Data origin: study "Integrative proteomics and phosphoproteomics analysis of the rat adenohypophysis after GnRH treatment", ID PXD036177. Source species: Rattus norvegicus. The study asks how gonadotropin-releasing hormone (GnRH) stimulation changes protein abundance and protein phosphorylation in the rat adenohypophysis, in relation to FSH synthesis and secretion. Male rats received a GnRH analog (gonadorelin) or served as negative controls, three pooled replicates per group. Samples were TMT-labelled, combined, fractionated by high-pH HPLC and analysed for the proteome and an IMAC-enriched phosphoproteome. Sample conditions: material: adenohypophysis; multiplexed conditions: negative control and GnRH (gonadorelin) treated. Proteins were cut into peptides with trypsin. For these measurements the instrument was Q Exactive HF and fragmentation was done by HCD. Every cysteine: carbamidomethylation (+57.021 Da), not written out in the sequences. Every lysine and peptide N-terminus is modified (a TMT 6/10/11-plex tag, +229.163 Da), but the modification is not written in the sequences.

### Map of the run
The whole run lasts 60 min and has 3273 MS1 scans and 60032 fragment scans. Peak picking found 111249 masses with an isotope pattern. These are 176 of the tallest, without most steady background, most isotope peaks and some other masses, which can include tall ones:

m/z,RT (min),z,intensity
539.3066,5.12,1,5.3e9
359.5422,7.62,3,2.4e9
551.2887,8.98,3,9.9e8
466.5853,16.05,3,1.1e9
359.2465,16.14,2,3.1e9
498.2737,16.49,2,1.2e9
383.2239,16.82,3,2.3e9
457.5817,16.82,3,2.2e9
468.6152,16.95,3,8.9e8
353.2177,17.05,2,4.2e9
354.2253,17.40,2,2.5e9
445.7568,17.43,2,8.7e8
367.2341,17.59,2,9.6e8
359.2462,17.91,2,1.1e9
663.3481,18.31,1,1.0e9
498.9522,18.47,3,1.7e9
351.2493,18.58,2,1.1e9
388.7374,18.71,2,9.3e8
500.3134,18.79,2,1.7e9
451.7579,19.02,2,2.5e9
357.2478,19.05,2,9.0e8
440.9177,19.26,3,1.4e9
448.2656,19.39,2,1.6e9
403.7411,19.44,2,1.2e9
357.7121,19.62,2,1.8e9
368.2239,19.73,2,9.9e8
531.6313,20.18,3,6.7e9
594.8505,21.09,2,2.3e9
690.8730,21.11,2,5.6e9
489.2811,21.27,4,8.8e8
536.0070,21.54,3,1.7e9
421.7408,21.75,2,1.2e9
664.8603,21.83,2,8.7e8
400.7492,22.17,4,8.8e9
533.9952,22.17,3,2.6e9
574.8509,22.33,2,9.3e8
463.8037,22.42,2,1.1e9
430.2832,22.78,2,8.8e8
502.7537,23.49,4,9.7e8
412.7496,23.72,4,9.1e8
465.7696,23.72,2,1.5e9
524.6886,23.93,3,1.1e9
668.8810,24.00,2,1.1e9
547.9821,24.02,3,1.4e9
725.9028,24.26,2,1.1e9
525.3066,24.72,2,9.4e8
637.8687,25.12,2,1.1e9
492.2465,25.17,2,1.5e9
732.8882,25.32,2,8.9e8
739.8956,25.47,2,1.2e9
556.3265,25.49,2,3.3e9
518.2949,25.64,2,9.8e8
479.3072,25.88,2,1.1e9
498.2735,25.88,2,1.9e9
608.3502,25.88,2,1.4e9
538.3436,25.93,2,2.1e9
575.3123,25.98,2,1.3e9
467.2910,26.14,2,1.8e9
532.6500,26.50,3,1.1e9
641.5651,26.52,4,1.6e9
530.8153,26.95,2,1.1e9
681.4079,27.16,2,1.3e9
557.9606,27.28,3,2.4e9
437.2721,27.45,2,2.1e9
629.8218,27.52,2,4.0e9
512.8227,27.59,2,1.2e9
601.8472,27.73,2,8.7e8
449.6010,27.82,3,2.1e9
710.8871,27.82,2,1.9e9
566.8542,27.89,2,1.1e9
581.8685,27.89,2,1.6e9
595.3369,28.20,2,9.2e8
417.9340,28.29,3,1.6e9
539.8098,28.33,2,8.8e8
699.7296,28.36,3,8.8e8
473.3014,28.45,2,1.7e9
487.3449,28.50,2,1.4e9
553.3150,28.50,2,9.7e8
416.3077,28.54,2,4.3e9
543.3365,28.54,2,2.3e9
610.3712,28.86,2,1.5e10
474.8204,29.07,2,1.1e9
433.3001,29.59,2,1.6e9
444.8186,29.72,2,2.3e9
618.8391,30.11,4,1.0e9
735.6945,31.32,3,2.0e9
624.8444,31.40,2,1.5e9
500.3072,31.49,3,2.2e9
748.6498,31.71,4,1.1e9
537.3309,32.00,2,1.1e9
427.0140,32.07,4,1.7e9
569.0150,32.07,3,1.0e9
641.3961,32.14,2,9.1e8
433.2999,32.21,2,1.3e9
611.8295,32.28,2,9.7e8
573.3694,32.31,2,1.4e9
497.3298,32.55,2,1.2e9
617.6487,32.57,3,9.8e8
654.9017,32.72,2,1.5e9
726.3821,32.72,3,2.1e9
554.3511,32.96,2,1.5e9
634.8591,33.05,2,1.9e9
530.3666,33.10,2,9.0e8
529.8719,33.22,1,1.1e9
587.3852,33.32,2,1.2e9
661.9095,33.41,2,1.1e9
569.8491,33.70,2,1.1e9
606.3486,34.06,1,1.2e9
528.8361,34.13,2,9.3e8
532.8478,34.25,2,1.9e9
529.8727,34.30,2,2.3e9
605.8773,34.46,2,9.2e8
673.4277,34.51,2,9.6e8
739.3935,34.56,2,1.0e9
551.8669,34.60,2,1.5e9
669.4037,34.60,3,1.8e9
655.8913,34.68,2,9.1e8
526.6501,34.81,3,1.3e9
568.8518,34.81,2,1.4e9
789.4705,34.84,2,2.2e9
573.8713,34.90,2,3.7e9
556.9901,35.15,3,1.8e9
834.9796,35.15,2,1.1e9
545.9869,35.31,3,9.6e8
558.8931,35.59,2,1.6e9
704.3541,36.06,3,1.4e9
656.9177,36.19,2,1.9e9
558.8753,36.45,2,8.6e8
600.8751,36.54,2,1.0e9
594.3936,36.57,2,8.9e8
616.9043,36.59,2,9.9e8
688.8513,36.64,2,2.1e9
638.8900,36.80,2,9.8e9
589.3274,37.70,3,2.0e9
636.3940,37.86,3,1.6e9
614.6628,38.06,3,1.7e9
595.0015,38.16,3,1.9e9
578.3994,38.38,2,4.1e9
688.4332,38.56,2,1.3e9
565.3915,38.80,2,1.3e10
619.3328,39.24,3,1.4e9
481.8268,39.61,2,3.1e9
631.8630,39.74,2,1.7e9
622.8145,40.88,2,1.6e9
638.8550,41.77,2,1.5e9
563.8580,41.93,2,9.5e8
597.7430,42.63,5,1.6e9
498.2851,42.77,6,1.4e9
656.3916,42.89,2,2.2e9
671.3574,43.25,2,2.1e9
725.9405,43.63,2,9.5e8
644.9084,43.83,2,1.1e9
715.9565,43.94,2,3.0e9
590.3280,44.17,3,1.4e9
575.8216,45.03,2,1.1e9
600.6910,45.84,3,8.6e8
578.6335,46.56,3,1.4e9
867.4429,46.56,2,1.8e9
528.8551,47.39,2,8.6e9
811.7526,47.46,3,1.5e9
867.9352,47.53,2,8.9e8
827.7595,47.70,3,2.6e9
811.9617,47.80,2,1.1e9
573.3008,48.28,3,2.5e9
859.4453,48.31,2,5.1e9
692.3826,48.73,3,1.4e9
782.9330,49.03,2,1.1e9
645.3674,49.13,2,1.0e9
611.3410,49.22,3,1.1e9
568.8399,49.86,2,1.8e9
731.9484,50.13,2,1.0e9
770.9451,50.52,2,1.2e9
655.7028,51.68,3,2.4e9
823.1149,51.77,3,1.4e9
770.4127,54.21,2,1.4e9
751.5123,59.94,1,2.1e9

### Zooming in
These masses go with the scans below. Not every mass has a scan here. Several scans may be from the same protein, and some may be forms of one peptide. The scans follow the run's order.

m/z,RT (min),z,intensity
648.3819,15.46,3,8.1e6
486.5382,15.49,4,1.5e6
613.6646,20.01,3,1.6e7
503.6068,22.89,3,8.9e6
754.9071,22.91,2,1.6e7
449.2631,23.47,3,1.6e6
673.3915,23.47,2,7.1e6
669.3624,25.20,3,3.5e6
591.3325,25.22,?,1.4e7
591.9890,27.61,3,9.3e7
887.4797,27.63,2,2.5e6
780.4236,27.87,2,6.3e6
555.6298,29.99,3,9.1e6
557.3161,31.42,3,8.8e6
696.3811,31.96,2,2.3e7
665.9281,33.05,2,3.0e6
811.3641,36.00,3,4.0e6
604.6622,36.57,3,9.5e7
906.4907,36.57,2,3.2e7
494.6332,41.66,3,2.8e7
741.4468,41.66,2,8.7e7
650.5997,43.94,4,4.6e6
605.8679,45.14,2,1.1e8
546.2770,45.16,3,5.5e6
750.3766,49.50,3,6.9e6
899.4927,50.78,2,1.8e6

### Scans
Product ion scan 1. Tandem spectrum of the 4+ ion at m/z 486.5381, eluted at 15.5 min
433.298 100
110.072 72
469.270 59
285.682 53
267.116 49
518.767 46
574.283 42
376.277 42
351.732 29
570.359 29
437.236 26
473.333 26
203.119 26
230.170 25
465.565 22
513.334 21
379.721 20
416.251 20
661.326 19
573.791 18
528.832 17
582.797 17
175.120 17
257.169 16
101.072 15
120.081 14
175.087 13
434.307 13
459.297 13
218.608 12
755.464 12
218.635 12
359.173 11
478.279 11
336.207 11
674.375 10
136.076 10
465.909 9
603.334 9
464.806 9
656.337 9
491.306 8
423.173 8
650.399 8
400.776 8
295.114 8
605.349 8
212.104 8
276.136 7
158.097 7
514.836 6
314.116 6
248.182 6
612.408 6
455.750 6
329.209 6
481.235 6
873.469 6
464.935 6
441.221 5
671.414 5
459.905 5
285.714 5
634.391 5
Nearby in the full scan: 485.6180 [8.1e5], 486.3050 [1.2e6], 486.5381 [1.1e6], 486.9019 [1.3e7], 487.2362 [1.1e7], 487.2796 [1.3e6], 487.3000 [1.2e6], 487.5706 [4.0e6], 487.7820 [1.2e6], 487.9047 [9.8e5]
Candidates:
1. KVNQQPNANDK (prob. 0.90)
Protein: Ubiquitin carboxyl-terminal hydrolase (Usp14, Q5U2N2)
Fragment matches: y1 at 376.277, y2 at 491.306, y3 at 605.349, b3^2+ at 400.776, b4^2+ at 464.806, b5^2+ at 528.832, b7^2+ at 634.391, Imm-Q at 101.072, cleaved tag at 230.170

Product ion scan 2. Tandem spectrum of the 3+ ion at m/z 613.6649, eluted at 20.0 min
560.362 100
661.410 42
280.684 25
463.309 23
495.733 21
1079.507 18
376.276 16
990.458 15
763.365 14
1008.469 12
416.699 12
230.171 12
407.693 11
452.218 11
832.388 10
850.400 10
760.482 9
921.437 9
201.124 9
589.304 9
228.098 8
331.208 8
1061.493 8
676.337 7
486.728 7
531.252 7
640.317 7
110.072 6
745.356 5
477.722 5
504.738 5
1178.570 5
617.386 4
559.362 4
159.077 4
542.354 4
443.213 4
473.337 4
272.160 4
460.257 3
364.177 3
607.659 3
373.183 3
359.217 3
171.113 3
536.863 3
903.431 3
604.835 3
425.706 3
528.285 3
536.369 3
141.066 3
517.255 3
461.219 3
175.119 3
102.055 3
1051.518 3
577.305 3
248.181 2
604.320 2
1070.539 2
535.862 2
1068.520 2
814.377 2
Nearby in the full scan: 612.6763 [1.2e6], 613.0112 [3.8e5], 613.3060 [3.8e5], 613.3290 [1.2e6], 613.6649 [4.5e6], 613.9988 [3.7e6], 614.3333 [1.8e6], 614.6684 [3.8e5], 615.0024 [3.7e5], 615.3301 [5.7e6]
Candidates:
1. ETESSSASAVTPSK (prob. 0.99)
Protein: Ubiquitin carboxyl-terminal hydrolase (Usp14, Q5U2N2)
Fragment matches: y1 at 376.276, y2 at 463.309, y3 at 560.362, y3^2+ at 280.684, y4 at 661.410, y4^2+ at 331.208, y5 at 760.482, b1 at 359.217, b2 at 460.257, b3 at 589.304, b4 at 676.337, b5 at 763.365, b6 at 850.400, b7 at 921.437, b8 at 1008.469, b9 at 1079.507, b10 at 1178.570, y3-H2O at 542.354, b5-H2O at 745.356, b6-H2O at 832.388, b7-H2O at 903.431, b8-H2O at 990.458, b9-H2O at 1061.493, a9 at 1051.518, p-H2O^3+ at 607.659, int SA-H2O at 141.066, int SA at 159.077, int AV at 171.113, int VT at 201.124, int AVT at 272.160, Imm-E at 102.055, cleaved tag at 230.171

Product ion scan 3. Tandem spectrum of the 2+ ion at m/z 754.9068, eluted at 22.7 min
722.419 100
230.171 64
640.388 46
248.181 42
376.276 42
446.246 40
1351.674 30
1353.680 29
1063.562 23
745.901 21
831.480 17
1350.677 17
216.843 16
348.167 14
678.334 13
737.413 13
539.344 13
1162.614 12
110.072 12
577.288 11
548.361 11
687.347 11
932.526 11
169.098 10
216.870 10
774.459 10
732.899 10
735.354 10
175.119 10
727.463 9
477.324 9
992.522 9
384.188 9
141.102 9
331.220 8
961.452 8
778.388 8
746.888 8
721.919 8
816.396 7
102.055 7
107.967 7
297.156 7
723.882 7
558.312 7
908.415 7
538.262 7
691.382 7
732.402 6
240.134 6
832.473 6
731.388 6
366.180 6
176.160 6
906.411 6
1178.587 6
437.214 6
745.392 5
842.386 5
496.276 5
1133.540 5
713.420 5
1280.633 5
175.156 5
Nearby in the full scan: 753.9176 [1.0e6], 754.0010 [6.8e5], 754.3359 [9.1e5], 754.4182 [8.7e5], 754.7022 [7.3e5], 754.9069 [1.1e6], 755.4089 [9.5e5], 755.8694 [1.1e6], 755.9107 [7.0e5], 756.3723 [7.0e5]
Candidates:
1. TDMTGPEATK (prob. 0.99)
Protein: a variant or close relative of Carbonyl reductase [NADPH] 1 (Cbr1, P47727)
Fragment matches: y1 at 376.276, y2 at 477.324, y3 at 548.361, y5 at 774.459, y6 at 831.480, y7 at 932.526, y8 at 1063.562, y9 at 1178.587, b1 at 331.220, b2 at 446.246, b3 at 577.288, b4 at 678.334, b5 at 735.354, b7 at 961.452, b9 at 1133.540, p-H2O^2+ at 745.901, Imm-E at 102.055, cleaved tag at 230.171

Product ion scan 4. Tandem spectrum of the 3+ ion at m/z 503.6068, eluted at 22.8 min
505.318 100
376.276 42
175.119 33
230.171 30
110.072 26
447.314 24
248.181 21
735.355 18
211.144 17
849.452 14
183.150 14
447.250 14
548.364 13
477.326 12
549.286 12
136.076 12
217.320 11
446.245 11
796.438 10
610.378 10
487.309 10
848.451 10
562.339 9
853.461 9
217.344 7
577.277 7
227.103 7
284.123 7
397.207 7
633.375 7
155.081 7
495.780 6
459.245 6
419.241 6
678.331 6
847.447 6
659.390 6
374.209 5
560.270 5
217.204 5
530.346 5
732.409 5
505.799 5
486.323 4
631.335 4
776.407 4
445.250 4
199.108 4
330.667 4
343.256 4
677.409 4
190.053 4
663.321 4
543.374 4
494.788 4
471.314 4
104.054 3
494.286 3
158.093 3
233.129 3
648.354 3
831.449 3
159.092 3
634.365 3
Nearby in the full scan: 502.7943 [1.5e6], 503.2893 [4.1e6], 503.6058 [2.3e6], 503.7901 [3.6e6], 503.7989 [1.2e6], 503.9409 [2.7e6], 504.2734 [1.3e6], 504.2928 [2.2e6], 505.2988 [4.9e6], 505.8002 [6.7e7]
The same neutral mass as scan 3, at another charge and at about the same time. The peaks in common include scan 3's b2, b3, b4, b5, y1, y2 and y3.
Candidates:
1. TDMTGPEATK (prob. 0.99)
Protein: a variant or close relative of Carbonyl reductase [NADPH] 1 (Cbr1, P47727)
Fragment matches: y1 at 376.276, y2 at 477.326, y3 at 548.364, y4 at 677.409, b2 at 446.245, b3 at 577.277, b4 at 678.331, b5 at 735.355, y3-H2O at 530.346, y4-H2O at 659.390, a3 at 549.286, int GPE at 284.123, Imm-M at 104.054, cleaved tag at 230.171

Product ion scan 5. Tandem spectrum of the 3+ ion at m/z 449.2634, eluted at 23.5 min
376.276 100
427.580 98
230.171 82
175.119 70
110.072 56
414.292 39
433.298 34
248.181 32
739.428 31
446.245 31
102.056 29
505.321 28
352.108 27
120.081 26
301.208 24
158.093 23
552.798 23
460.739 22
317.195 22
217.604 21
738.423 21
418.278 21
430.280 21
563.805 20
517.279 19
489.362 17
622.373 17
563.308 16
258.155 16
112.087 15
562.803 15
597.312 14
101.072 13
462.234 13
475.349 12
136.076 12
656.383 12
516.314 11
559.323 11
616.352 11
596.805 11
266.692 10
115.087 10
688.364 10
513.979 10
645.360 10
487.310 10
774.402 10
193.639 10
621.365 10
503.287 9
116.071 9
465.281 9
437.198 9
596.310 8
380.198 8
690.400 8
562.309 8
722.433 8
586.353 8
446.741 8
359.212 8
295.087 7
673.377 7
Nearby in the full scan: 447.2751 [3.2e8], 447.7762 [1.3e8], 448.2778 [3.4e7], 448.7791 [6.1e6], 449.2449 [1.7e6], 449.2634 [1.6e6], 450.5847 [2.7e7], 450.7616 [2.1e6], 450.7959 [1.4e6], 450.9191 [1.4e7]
Candidates:
1. ESPLGQEK (prob. 0.99)
Protein: Cyclin-H (Ccnh, Q9R1A0)
Fragment matches: y1 at 376.276, y2 at 505.321, y3^2+ at 317.195, y4 at 690.400, b1 at 359.212, b2 at 446.245, b4 at 656.383, y2-H2O at 487.310, y3-NH3 at 616.352, y4-NH3 at 673.377, Imm-Q at 101.072, Imm-E at 102.056, cleaved tag at 230.171

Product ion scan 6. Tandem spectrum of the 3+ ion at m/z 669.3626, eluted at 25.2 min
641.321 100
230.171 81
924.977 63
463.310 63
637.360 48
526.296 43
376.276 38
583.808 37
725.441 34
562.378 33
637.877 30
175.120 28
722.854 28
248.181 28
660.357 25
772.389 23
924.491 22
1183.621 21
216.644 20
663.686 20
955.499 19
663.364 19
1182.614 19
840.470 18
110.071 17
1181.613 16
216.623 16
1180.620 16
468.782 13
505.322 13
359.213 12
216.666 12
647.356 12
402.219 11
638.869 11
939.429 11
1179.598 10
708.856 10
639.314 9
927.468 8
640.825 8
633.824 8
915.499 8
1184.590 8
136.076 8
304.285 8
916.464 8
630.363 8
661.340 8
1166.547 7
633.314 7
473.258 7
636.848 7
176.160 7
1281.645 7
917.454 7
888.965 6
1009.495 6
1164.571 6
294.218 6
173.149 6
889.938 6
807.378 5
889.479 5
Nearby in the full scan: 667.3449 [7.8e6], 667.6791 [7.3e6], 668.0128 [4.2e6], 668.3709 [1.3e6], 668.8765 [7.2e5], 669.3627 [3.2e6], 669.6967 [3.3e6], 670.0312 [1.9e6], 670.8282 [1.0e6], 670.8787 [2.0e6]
Candidates:
1. KGYEDDDYVSK (prob. 0.99)
Protein: Cyclin-H (Ccnh, Q9R1A0)
Fragment matches: y1 at 376.276, y2 at 463.310, y3 at 562.378, y4 at 725.441, y5 at 840.470, y6 at 955.499, b1^2+ at 294.218, b4^2+ at 468.782, b5^2+ at 526.296, b6^2+ at 583.808, b7 at 1281.645, b7^2+ at 641.321, b8^2+ at 722.854, b9^2+ at 772.389, p-H2O^3+ at 663.364, p-NH3^3+ at 663.686, Imm-Y at 136.076, cleaved tag at 230.171

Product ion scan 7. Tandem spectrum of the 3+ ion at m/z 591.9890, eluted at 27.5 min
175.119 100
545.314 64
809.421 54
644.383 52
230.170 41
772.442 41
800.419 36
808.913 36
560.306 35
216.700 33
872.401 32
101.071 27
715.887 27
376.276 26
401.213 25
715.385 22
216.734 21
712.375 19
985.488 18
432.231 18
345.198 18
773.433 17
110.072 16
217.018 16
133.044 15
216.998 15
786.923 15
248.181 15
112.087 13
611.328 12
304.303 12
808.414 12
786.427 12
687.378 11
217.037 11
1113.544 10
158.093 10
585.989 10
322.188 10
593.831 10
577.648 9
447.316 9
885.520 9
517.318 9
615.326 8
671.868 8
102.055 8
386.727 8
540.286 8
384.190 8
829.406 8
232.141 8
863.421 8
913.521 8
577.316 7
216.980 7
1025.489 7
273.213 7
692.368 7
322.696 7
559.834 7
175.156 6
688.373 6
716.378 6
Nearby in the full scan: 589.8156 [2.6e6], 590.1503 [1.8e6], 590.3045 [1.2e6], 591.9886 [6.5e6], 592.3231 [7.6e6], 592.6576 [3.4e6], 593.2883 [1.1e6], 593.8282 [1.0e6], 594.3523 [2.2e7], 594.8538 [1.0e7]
Candidates:
1. DSIVQLCTARPER (prob. 0.99)
Protein: cAMP-dependent protein kinase type I-alpha regulatory subunit (Prkar1a, P09456)
Fragment matches: y1 at 175.119, y3 at 401.213, y10^2+ at 615.326, y11^2+ at 671.868, y12^2+ at 715.385, b1 at 345.198, b2 at 432.231, b3 at 545.314, b4 at 644.383, b5 at 772.442, b6 at 885.520, b10^2+ at 687.378, b12^2+ at 800.419, y1-NH3 at 158.093, y3-NH3 at 384.190, y4-NH3 at 540.286, y5-NH3 at 611.328, y6-NH3 at 712.375, y7-NH3 at 872.401, y8-NH3 at 985.488, y9-NH3 at 1113.544, a3 at 517.318, p-H2O^3+ at 585.989, Imm-Q at 101.071, Imm-E at 102.055, Imm-R-NH3 at 112.087, Imm-C(cam) at 133.044, cleaved tag at 230.170, y12^2+ isotope at 715.887

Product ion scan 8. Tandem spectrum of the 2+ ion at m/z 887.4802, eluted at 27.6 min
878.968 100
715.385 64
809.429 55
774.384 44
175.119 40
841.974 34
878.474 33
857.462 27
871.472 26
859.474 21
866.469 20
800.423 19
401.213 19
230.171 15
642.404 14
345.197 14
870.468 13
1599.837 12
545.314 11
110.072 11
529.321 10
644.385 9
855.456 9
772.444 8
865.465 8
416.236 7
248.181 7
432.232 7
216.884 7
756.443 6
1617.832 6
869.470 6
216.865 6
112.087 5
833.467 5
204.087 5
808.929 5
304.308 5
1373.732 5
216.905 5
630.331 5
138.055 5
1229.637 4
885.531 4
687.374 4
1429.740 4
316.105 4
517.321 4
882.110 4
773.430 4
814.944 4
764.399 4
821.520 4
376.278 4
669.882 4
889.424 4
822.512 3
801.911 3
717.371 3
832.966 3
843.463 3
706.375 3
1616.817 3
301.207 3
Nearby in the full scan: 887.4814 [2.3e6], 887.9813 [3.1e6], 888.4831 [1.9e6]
Same neutral mass as scan 7, at another charge and at about the same time. Recurring here: scan 7's b4, b5, b6, b10^2+, b12^2+, y1, y3 and y12^2+.
Candidates:
1. DSIVQLCTARPER (prob. 0.99)
Protein: cAMP-dependent protein kinase type I-alpha regulatory subunit (Prkar1a, P09456)
Fragment matches: y1 at 175.119, y3 at 401.213, y7 at 889.424, y10 at 1229.637, y12 at 1429.740, y12^2+ at 715.385, b1 at 345.197, b2 at 432.232, b3 at 545.314, b4 at 644.385, b5 at 772.444, b6 at 885.531, b10 at 1373.732, b10^2+ at 687.374, b12 at 1599.837, b12^2+ at 800.423, y12-H2O^2+ at 706.375, a3 at 517.321, p-H2O^2+ at 878.474, p-NH3^2+ at 878.968, Imm-R-NH3 at 112.087, cleaved tag at 230.171

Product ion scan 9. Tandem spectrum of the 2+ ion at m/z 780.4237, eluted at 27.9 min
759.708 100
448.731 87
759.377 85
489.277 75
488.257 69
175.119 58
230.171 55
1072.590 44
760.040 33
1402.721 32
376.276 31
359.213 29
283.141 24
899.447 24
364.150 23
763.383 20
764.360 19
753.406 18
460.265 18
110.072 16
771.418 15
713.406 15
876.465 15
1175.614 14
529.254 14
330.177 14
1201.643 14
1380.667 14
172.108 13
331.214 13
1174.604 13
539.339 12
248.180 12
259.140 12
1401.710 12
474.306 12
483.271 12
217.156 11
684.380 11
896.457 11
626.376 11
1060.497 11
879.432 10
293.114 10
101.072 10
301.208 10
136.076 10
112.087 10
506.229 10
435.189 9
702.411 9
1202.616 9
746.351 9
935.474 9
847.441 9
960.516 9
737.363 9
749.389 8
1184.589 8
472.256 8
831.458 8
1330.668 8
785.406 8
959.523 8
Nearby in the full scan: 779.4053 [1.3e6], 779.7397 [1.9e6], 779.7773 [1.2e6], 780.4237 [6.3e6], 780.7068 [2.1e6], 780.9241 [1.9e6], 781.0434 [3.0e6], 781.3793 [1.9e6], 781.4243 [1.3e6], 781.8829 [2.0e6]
Candidates:
1. EEPVYSSYK (prob. 0.99)
Protein: Anoctamin (Ano10, A0ABK0LE79)
Fragment matches: y1 at 376.276, y2 at 539.339, y3 at 626.376, y4 at 713.406, y5 at 876.465, y7 at 1072.590, y8 at 1201.643, b1 at 359.213, b2 at 488.257, b4 at 684.380, b5 at 847.441, a1 at 331.214, a2 at 460.265, p-H2O^2+ at 771.418, Imm-Y at 136.076, cleaved tag at 230.171

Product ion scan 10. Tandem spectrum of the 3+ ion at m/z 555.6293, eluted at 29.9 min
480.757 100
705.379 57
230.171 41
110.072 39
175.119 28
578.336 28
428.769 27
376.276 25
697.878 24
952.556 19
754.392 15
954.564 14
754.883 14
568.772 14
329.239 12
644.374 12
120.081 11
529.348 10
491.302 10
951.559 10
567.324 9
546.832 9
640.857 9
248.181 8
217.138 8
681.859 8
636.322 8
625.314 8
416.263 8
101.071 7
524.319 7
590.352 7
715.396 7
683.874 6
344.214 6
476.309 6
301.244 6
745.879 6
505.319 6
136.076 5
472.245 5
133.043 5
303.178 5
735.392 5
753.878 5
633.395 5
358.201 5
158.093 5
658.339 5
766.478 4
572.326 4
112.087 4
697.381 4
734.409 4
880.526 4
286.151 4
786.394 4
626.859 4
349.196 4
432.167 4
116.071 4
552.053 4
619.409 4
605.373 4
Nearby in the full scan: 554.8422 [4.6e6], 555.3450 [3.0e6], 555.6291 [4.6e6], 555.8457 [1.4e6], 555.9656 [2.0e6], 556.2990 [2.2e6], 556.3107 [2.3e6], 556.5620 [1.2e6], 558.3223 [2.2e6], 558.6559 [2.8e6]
Candidates:
1. VFNDCRDIIQR (prob. 0.99)
Protein: Guanine nucleotide-binding protein G(s) subunit alpha isoforms XLas (Gnas, Q63803) (or a close relative)
Fragment matches: y1 at 175.119, y2 at 303.178, y3 at 416.263, y4 at 529.348, y5 at 644.374, y7^2+ at 480.757, b1 at 329.239, b2 at 476.309, b3 at 590.352, b4 at 705.379, b7^2+ at 568.772, b8^2+ at 625.314, b9^2+ at 681.859, b10^2+ at 745.879, y1-NH3 at 158.093, y2-NH3 at 286.151, y7-NH3^2+ at 472.245, a1 at 301.244, int DCR at 432.167, Imm-Q at 101.071, Imm-R-NH3 at 112.087, Imm-F at 120.081, Imm-C(cam) at 133.043, cleaved tag at 230.171

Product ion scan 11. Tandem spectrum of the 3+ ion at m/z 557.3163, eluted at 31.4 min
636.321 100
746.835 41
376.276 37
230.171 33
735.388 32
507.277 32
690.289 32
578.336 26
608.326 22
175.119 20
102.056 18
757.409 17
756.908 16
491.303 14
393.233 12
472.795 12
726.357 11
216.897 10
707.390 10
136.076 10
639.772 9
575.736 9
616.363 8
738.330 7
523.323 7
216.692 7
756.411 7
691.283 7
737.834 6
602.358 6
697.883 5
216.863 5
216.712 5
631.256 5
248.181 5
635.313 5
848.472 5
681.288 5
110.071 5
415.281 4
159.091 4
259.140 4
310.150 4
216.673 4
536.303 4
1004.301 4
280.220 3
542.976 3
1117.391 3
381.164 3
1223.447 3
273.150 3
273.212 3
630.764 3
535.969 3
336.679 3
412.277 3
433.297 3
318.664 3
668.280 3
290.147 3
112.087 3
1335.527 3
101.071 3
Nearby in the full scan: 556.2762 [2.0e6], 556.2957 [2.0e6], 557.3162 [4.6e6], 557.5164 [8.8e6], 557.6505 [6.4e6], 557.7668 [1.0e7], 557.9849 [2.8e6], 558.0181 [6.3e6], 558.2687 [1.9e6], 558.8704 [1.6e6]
Candidates:
1. KLEDTWYTR (prob. 0.90)
Protein: Anoctamin (Ano10, A0ABK0LE79)
Fragment matches: y1 at 175.119, y5 at 726.357, b3^2+ at 415.281, b4^2+ at 472.795, b5^2+ at 523.323, b6^2+ at 616.363, b7^2+ at 697.883, y2-NH3 at 259.140, Imm-E at 102.056, Imm-R-NH3 at 112.087, Imm-Y at 136.076, Imm-W at 159.091, cleaved tag at 230.171

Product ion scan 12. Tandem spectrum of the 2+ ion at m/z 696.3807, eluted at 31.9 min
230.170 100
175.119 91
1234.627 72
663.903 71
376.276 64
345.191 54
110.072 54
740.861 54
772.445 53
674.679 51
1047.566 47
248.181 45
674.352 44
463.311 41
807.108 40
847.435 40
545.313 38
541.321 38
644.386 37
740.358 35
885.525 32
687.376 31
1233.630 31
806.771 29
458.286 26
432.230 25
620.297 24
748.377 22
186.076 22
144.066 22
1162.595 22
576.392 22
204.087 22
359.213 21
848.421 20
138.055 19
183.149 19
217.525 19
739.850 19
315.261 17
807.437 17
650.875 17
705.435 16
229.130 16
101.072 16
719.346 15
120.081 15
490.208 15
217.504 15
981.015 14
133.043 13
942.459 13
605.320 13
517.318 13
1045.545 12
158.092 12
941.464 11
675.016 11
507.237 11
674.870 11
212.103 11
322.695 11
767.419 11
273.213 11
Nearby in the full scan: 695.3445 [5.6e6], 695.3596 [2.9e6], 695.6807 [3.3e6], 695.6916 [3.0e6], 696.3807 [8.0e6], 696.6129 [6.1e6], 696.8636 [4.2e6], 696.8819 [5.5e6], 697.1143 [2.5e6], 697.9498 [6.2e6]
Against scan 7, this peptide measures about 382.20 Da lighter. The peaks in common include that scan's b1, b2, b3, b4, b5, b6 and y1.
Candidates:
1. DSIVQLCTAR (prob. 0.99)
Protein: cAMP-dependent protein kinase type I-alpha regulatory subunit (Prkar1a, P09456)
Fragment matches: y1 at 175.119, y4 at 507.237, y6 at 748.377, y7 at 847.435, y9 at 1047.566, b1 at 345.191, b2 at 432.230, b3 at 545.313, b4 at 644.386, b5 at 772.445, b6 at 885.525, b7 at 1045.545, y1-NH3 at 158.092, y2-NH3 at 229.130, y4-NH3 at 490.208, a3 at 517.318, p-H2O^2+ at 687.376, Imm-Q at 101.072, Imm-C(cam) at 133.043, cleaved tag at 230.170

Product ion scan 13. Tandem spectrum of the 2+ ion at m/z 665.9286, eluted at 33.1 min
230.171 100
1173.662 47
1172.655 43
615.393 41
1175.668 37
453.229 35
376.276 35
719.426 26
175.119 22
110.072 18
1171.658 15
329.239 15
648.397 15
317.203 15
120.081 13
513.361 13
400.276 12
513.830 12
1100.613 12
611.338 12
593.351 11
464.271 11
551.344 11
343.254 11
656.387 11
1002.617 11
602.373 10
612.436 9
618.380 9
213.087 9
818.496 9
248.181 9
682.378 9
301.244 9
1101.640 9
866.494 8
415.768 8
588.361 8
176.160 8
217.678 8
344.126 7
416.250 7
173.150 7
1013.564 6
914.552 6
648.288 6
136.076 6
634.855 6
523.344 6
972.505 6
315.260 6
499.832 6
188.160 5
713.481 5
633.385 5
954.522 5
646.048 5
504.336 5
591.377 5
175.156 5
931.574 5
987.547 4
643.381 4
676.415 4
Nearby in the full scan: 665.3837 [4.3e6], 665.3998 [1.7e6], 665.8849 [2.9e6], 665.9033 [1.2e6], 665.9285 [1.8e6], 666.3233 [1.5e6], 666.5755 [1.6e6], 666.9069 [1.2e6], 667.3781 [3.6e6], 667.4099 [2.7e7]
Candidates:
1. VALVTGANK (prob. 0.99)
Protein: Carbonyl reductase [NADPH] 1 (Cbr1, P47727) (or a close relative)
Fragment matches: y1 at 376.276, y4 at 618.380, y5 at 719.426, y6 at 818.496, y7 at 931.574, y8 at 1002.617, b1 at 329.239, b2 at 400.276, b3 at 513.361, b5 at 713.481, y7-NH3 at 914.552, a1 at 301.244, cleaved tag at 230.171
Probable co-eluting peptide: SFFAGSQK (2+), giving b2 at 464.271, y2 at 504.336, b3 at 611.338, b4 at 682.378, y6 at 866.494, y7 at 1013.564

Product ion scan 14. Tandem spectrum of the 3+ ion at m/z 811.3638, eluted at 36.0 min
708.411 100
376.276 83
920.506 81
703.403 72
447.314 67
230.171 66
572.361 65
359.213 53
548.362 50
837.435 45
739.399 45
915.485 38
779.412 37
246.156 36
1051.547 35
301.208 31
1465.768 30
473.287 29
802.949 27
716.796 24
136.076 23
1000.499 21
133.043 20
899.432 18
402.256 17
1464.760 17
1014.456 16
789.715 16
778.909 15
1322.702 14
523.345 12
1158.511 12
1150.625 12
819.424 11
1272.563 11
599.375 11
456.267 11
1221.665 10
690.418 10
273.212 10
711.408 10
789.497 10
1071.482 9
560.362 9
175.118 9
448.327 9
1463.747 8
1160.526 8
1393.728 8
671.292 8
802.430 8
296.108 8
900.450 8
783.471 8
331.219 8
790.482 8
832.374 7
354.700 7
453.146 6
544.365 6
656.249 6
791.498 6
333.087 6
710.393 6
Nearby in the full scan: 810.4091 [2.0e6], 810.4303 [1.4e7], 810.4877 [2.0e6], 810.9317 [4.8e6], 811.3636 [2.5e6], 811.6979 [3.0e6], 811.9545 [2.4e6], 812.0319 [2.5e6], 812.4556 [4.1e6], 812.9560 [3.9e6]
Candidates:
1. EPPWCDGSNCYECTAK (prob. 0.99)
Protein: Ankyrin repeat and FYVE domain containing 1 (Ankfy1, A0A8I5Y6Q8)
Fragment matches: y1 at 376.276, y2 at 447.314, y3 at 548.362, y4^2+ at 354.700, y5 at 837.435, y6 at 1000.499, y7 at 1160.526, b1 at 359.213, b2 at 456.267, b4 at 739.399, b5 at 899.432, b6 at 1014.456, b7 at 1071.482, b8 at 1158.511, b9 at 1272.563, y5-H2O at 819.424, a1 at 331.219, a4 at 711.408, int CDG at 333.087, int CYE at 453.146, int PPWCD at 656.249, Imm-C(cam) at 133.043, Imm-Y at 136.076, cleaved tag at 230.171

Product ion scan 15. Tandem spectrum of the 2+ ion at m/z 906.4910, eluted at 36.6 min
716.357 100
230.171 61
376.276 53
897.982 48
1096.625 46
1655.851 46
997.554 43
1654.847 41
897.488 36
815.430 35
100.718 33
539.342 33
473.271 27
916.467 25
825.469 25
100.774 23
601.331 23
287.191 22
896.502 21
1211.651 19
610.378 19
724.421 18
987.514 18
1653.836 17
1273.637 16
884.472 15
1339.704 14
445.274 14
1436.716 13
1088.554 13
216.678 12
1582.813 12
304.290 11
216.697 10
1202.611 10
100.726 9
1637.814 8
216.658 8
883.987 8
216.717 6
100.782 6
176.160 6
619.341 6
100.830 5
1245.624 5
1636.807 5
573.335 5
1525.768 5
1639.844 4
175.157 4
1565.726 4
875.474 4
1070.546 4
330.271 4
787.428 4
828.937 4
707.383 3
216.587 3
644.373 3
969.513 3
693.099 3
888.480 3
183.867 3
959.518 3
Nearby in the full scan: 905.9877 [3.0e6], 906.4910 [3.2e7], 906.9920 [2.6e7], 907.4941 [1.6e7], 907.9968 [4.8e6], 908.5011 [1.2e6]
Candidates:
1. GWQDVTATNAYK (prob. 0.99)
Protein: Tumor protein D52 (Tpd52, A0ABK0LBP7)
Fragment matches: y1 at 376.276, y2 at 539.342, y3 at 610.378, y4 at 724.421, y5 at 825.469, y6 at 896.502, y7 at 997.554, y8 at 1096.625, y9 at 1211.651, y10 at 1339.704, y11 at 1525.768, b1 at 287.191, b2 at 473.271, b3 at 601.331, b4 at 716.357, b5 at 815.430, b6 at 916.467, b7 at 987.514, b8 at 1088.554, b9 at 1202.611, b10 at 1273.637, b11 at 1436.716, y4-NH3 at 707.383, b7-H2O at 969.513, b8-H2O at 1070.546, a2 at 445.274, a3 at 573.335, a5 at 787.428, a6 at 888.480, a7 at 959.518, p-H2O^2+ at 897.488, p-NH3^2+ at 897.982, cleaved tag at 230.171

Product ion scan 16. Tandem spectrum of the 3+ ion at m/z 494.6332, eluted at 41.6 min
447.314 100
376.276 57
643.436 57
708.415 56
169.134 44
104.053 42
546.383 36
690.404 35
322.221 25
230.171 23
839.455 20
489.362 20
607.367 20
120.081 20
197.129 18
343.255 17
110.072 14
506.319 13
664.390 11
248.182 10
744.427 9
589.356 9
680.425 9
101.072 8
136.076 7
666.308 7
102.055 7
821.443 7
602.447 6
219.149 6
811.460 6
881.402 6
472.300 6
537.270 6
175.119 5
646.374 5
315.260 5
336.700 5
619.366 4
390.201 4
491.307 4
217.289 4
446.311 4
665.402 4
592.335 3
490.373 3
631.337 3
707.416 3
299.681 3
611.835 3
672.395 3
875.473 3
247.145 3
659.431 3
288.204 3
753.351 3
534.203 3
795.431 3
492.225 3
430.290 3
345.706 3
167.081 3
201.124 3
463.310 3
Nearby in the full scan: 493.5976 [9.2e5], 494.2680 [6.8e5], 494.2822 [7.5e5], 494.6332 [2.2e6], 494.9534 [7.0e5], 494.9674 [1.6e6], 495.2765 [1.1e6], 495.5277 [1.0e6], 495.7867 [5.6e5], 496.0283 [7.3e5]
Candidates:
1. LYTTMPVAK (prob. 0.99)
Protein: Eukaryotic translation initiation factor 3 subunit L (Eif3l, A0A8I5ZLD0)
Fragment matches: y1 at 376.276, y2 at 447.314, y3 at 546.383, y4 at 643.436, y4^2+ at 322.221, b1 at 343.255, b2 at 506.319, b3 at 607.367, b4 at 708.415, b5 at 839.455, y2-NH3 at 430.290, b3-H2O at 589.356, b4-H2O at 690.404, b5-H2O at 821.443, a1 at 315.260, a5 at 811.460, int PV-CO at 169.134, int PV at 197.129, Imm-M at 104.053, Imm-Y at 136.076, cleaved tag at 230.171

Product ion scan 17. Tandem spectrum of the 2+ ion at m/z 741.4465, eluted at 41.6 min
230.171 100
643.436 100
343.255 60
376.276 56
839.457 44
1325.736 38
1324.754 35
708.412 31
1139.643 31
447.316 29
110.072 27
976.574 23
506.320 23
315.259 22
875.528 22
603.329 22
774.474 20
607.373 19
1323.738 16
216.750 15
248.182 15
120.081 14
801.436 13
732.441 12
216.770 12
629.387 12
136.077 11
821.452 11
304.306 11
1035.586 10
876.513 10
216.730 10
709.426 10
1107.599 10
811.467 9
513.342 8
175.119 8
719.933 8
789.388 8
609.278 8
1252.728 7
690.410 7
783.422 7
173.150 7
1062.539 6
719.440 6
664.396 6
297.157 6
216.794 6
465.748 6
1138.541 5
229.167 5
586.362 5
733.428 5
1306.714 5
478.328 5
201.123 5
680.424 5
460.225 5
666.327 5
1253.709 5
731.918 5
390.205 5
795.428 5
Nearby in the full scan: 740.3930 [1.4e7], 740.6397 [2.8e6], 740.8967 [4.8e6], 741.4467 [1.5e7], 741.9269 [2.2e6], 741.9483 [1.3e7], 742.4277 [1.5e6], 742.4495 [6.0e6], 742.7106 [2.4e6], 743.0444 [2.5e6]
Same neutral mass as scan 16, in a different charge state and at about the same time. The peaks in common include scan 16's b1, b2, b3, b4, b5, y1, y2 and y4.
Candidates:
1. LYTTMPVAK (prob. 0.99)
Protein: Eukaryotic translation initiation factor 3 subunit L (Eif3l, A0A8I5ZLD0)
Fragment matches: y1 at 376.276, y2 at 447.316, y4 at 643.436, y5 at 774.474, y6 at 875.528, y7 at 976.574, y8 at 1139.643, b1 at 343.255, b2 at 506.320, b3 at 607.373, b4 at 708.412, b5 at 839.457, b7 at 1035.586, b4-H2O at 690.410, b5-H2O at 821.452, a1 at 315.259, a2 at 478.328, a4 at 680.424, a5 at 811.467, p-H2O^2+ at 732.441, Imm-Y at 136.077, cleaved tag at 230.171

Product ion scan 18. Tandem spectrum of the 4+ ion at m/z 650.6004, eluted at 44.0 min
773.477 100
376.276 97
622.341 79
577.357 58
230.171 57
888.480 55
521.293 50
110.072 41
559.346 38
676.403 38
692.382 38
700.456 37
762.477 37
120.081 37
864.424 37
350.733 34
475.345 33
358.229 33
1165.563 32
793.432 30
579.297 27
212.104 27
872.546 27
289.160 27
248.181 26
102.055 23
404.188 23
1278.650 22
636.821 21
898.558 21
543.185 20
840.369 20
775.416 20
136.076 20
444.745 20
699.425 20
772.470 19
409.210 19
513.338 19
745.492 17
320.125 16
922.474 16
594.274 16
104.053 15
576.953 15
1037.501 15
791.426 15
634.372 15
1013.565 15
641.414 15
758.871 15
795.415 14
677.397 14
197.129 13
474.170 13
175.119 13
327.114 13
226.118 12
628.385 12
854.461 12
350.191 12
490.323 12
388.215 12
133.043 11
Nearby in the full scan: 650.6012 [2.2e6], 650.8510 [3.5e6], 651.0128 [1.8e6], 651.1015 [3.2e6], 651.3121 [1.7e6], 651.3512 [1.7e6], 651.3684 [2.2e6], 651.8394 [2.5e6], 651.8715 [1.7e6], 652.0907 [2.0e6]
Candidates:
1. FLSPVVPNYDNVHPN[+0.9840]YHK (prob. 0.99)
Protein: Eukaryotic translation initiation factor 3 subunit L (Eif3l, A0A8I5ZLD0)
Fragment matches: y1 at 376.276, y2 at 513.338, y3 at 676.403, y4 at 791.426, y5 at 888.480, y5^2+ at 444.745, y10^2+ at 758.871, y12^2+ at 864.424, b2 at 490.323, b3 at 577.357, b5 at 773.477, b6 at 872.546, b3-H2O at 559.346, Imm-H at 110.072, Imm-F at 120.081, Imm-Y at 136.076, cleaved tag at 230.171

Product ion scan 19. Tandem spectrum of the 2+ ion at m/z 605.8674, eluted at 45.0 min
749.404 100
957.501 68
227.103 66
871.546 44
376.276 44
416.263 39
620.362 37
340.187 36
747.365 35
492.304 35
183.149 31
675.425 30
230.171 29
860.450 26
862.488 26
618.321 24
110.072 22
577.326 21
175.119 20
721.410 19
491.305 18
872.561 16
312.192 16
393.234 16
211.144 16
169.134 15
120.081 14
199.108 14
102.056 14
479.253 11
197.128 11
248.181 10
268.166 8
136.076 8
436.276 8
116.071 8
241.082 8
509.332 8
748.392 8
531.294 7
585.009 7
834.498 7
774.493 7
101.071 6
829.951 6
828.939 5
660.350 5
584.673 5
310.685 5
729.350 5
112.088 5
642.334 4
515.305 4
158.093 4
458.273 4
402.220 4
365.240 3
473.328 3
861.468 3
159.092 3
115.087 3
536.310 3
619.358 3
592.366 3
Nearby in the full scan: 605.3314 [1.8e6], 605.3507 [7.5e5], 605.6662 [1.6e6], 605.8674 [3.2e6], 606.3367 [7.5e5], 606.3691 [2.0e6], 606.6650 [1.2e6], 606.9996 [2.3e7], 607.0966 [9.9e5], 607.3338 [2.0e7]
Candidates: no reliable match

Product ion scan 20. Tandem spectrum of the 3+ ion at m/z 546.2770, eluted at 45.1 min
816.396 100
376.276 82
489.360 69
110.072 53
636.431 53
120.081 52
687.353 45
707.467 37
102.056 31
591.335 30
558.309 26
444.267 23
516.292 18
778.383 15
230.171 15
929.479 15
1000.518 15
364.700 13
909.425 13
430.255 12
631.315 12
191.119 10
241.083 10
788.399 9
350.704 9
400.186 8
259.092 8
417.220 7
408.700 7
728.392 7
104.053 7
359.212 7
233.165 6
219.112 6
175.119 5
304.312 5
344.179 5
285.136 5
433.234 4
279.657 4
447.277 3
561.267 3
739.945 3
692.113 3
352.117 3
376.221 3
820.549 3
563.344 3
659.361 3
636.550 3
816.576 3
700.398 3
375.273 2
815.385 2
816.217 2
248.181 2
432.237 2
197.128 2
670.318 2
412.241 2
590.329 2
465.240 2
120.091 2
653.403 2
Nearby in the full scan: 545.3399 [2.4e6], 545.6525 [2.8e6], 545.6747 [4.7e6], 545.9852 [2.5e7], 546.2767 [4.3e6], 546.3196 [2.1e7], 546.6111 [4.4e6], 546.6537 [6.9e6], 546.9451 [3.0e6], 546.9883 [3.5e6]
Candidates:
1. VN[+0.9840]FHMFDVGGQR (prob. 0.98)
Protein: Guanine nucleotide-binding protein G(s) subunit alpha isoforms XLas (Gnas, Q63803) (or a close relative)
Fragment matches: y1 at 175.119, y4 at 417.220, y5 at 516.292, y6 at 631.315, y7 at 778.383, y8 at 909.425, b2 at 444.267, b3 at 591.335, b4 at 728.392, b4^2+ at 364.700, b7^2+ at 561.267, a3 at 563.344, a4 at 700.398, Imm-M at 104.053, Imm-H at 110.072, Imm-F at 120.081, cleaved tag at 230.171

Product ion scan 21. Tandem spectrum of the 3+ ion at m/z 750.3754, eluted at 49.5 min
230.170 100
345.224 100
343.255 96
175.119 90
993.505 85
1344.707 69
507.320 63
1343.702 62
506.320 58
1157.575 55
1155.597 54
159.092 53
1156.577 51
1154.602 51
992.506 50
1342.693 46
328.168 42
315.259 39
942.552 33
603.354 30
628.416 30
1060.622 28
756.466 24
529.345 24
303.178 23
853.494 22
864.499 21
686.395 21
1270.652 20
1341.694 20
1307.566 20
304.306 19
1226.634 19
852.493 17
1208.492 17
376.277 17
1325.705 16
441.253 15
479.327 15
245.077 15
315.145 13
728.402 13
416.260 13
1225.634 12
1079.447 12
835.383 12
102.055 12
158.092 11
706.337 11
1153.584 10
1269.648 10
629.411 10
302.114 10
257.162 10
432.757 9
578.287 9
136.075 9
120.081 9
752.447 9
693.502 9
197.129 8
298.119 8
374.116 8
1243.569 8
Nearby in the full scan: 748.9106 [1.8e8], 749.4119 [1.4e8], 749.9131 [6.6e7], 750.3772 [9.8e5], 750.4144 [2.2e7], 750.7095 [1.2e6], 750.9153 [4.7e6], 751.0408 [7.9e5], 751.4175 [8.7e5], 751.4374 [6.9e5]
Candidates:
1. M[+15.9949]NSQEEDEVWQVIIGAR (prob. 0.99)
Protein: Diablo IAP-binding mitochondrial protein (Diablol1, D4A7Z5)
Fragment matches: y1 at 175.119, y3 at 303.178, y4 at 416.260, y5 at 529.345, y6 at 628.416, y7 at 756.466, y8 at 942.552, b3 at 578.287, b4 at 706.337, b5 at 835.383, b7 at 1079.447, b8 at 1208.492, b9 at 1307.566, y1-NH3 at 158.092, b9-CH4SO at 1243.569, Imm-E at 102.055, Imm-W at 159.092, cleaved tag at 230.170

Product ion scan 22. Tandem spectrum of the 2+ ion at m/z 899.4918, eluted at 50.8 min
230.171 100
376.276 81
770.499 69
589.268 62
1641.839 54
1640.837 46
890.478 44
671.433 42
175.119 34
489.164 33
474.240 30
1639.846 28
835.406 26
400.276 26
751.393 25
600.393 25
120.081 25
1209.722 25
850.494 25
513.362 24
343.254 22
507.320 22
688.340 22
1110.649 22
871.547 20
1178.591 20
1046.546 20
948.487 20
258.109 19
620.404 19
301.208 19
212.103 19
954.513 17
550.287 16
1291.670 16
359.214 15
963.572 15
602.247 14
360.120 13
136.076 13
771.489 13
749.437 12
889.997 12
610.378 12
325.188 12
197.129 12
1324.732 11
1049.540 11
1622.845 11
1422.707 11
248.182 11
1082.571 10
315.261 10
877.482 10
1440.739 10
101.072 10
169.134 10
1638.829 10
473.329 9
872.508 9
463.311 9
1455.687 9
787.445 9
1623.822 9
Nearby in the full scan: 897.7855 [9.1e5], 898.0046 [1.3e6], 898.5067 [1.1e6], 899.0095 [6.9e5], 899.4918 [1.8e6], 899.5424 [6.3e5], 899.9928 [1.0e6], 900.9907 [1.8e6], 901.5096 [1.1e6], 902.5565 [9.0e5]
Candidates:
1. EDDVFLTELMK (prob. 0.99)
Protein: Ankyrin repeat and FYVE domain containing 1 (Ankfy1, A0A8I5Y6Q8)
Fragment matches: y1 at 376.276, y2 at 507.320, y3 at 620.404, y4 at 749.437, y5 at 850.494, y6 at 963.572, y7 at 1110.649, y8 at 1209.722, y9 at 1324.732, b1 at 359.214, b2 at 474.240, b3 at 589.268, b4 at 688.340, b5 at 835.406, b6 at 948.487, b7 at 1049.540, b8 at 1178.591, b9 at 1291.670, b10 at 1422.707, p-H2O^2+ at 890.478, Imm-F at 120.081, cleaved tag at 230.171

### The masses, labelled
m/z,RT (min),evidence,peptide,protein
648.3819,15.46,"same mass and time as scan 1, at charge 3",KVNQQPNANDK,Usp14
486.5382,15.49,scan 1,KVNQQPNANDK,Usp14
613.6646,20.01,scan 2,ETESSSASAVTPSK,Usp14
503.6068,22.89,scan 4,TDMTGPEATK,a variant or close relative of Cbr1
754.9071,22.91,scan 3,TDMTGPEATK,a variant or close relative of Cbr1
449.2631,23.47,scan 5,ESPLGQEK,Ccnh
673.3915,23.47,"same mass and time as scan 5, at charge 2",ESPLGQEK,Ccnh
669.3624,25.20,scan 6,KGYEDDDYVSK,Ccnh
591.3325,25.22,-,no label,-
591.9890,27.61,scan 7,DSIVQLCTARPER,Prkar1a
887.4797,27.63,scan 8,DSIVQLCTARPER,Prkar1a
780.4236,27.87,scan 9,EEPVYSSYK,Ano10
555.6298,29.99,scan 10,VFNDCRDIIQR,Gnas (or a close relative)
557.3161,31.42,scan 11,KLEDTWYTR,Ano10
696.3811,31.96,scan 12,DSIVQLCTAR,Prkar1a
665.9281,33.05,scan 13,VALVTGANK,Cbr1 (or a close relative)
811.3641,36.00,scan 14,EPPWCDGSNCYECTAK,Ankfy1
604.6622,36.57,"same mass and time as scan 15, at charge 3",GWQDVTATNAYK,Tpd52
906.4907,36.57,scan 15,GWQDVTATNAYK,Tpd52
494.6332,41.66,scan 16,LYTTMPVAK,Eif3l
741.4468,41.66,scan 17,LYTTMPVAK,Eif3l
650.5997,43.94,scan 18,FLSPVVPNYDNVHPN[+0.9840]YHK,Eif3l
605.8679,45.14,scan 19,no label,-
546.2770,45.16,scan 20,VN[+0.9840]FHMFDVGGQR,Gnas (or a close relative)
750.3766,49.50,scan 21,M[+15.9949]NSQEEDEVWQVIIGAR,Diablol1
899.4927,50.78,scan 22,EDDVFLTELMK,Ankfy1

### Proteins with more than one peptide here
- Scans 1 and 2: 2 peptides of Ubiquitin carboxyl-terminal hydrolase (Usp14, Q5U2N2). These scans cover residues 225-238 and 381-391 of its 493 residues.
- Scans 3, 4 and 13: 2 peptides of Carbonyl reductase [NADPH] 1 (Cbr1, P47727) or of its close relatives.
- Scans 5 and 6: 2 peptides of Cyclin-H (Ccnh, Q9R1A0). These scans cover residues 131-138 and 295-305 of its 323 residues.
- Scans 7, 8 and 12: 2 peptides of cAMP-dependent protein kinase type I-alpha regulatory subunit (Prkar1a, P09456). These scans cover residues 33-45 of its 381 residues.
- Scans 9 and 11: 2 peptides of Anoctamin (Ano10, A0ABK0LE79). These scans cover residues 337-345 and 457-465 of its 844 residues.
- Scans 10 and 20: 2 peptides of Guanine nucleotide-binding protein G(s) subunit alpha isoforms XLas (Gnas, Q63803). These scans cover residues 967-978 and 1125-1135 of its 1144 residues. Each could also come from a close relative.
- Scans 14 and 22: 2 peptides of Ankyrin repeat and FYVE domain containing 1 (Ankfy1, A0A8I5Y6Q8). These scans cover residues 140-150 and 1111-1126 of its 1179 residues.
- Scans 16, 17 and 18: 2 peptides of Eukaryotic translation initiation factor 3 subunit L (Eif3l, A0A8I5ZLD0). These scans cover residues 477-494 and 523-531 of its 621 residues.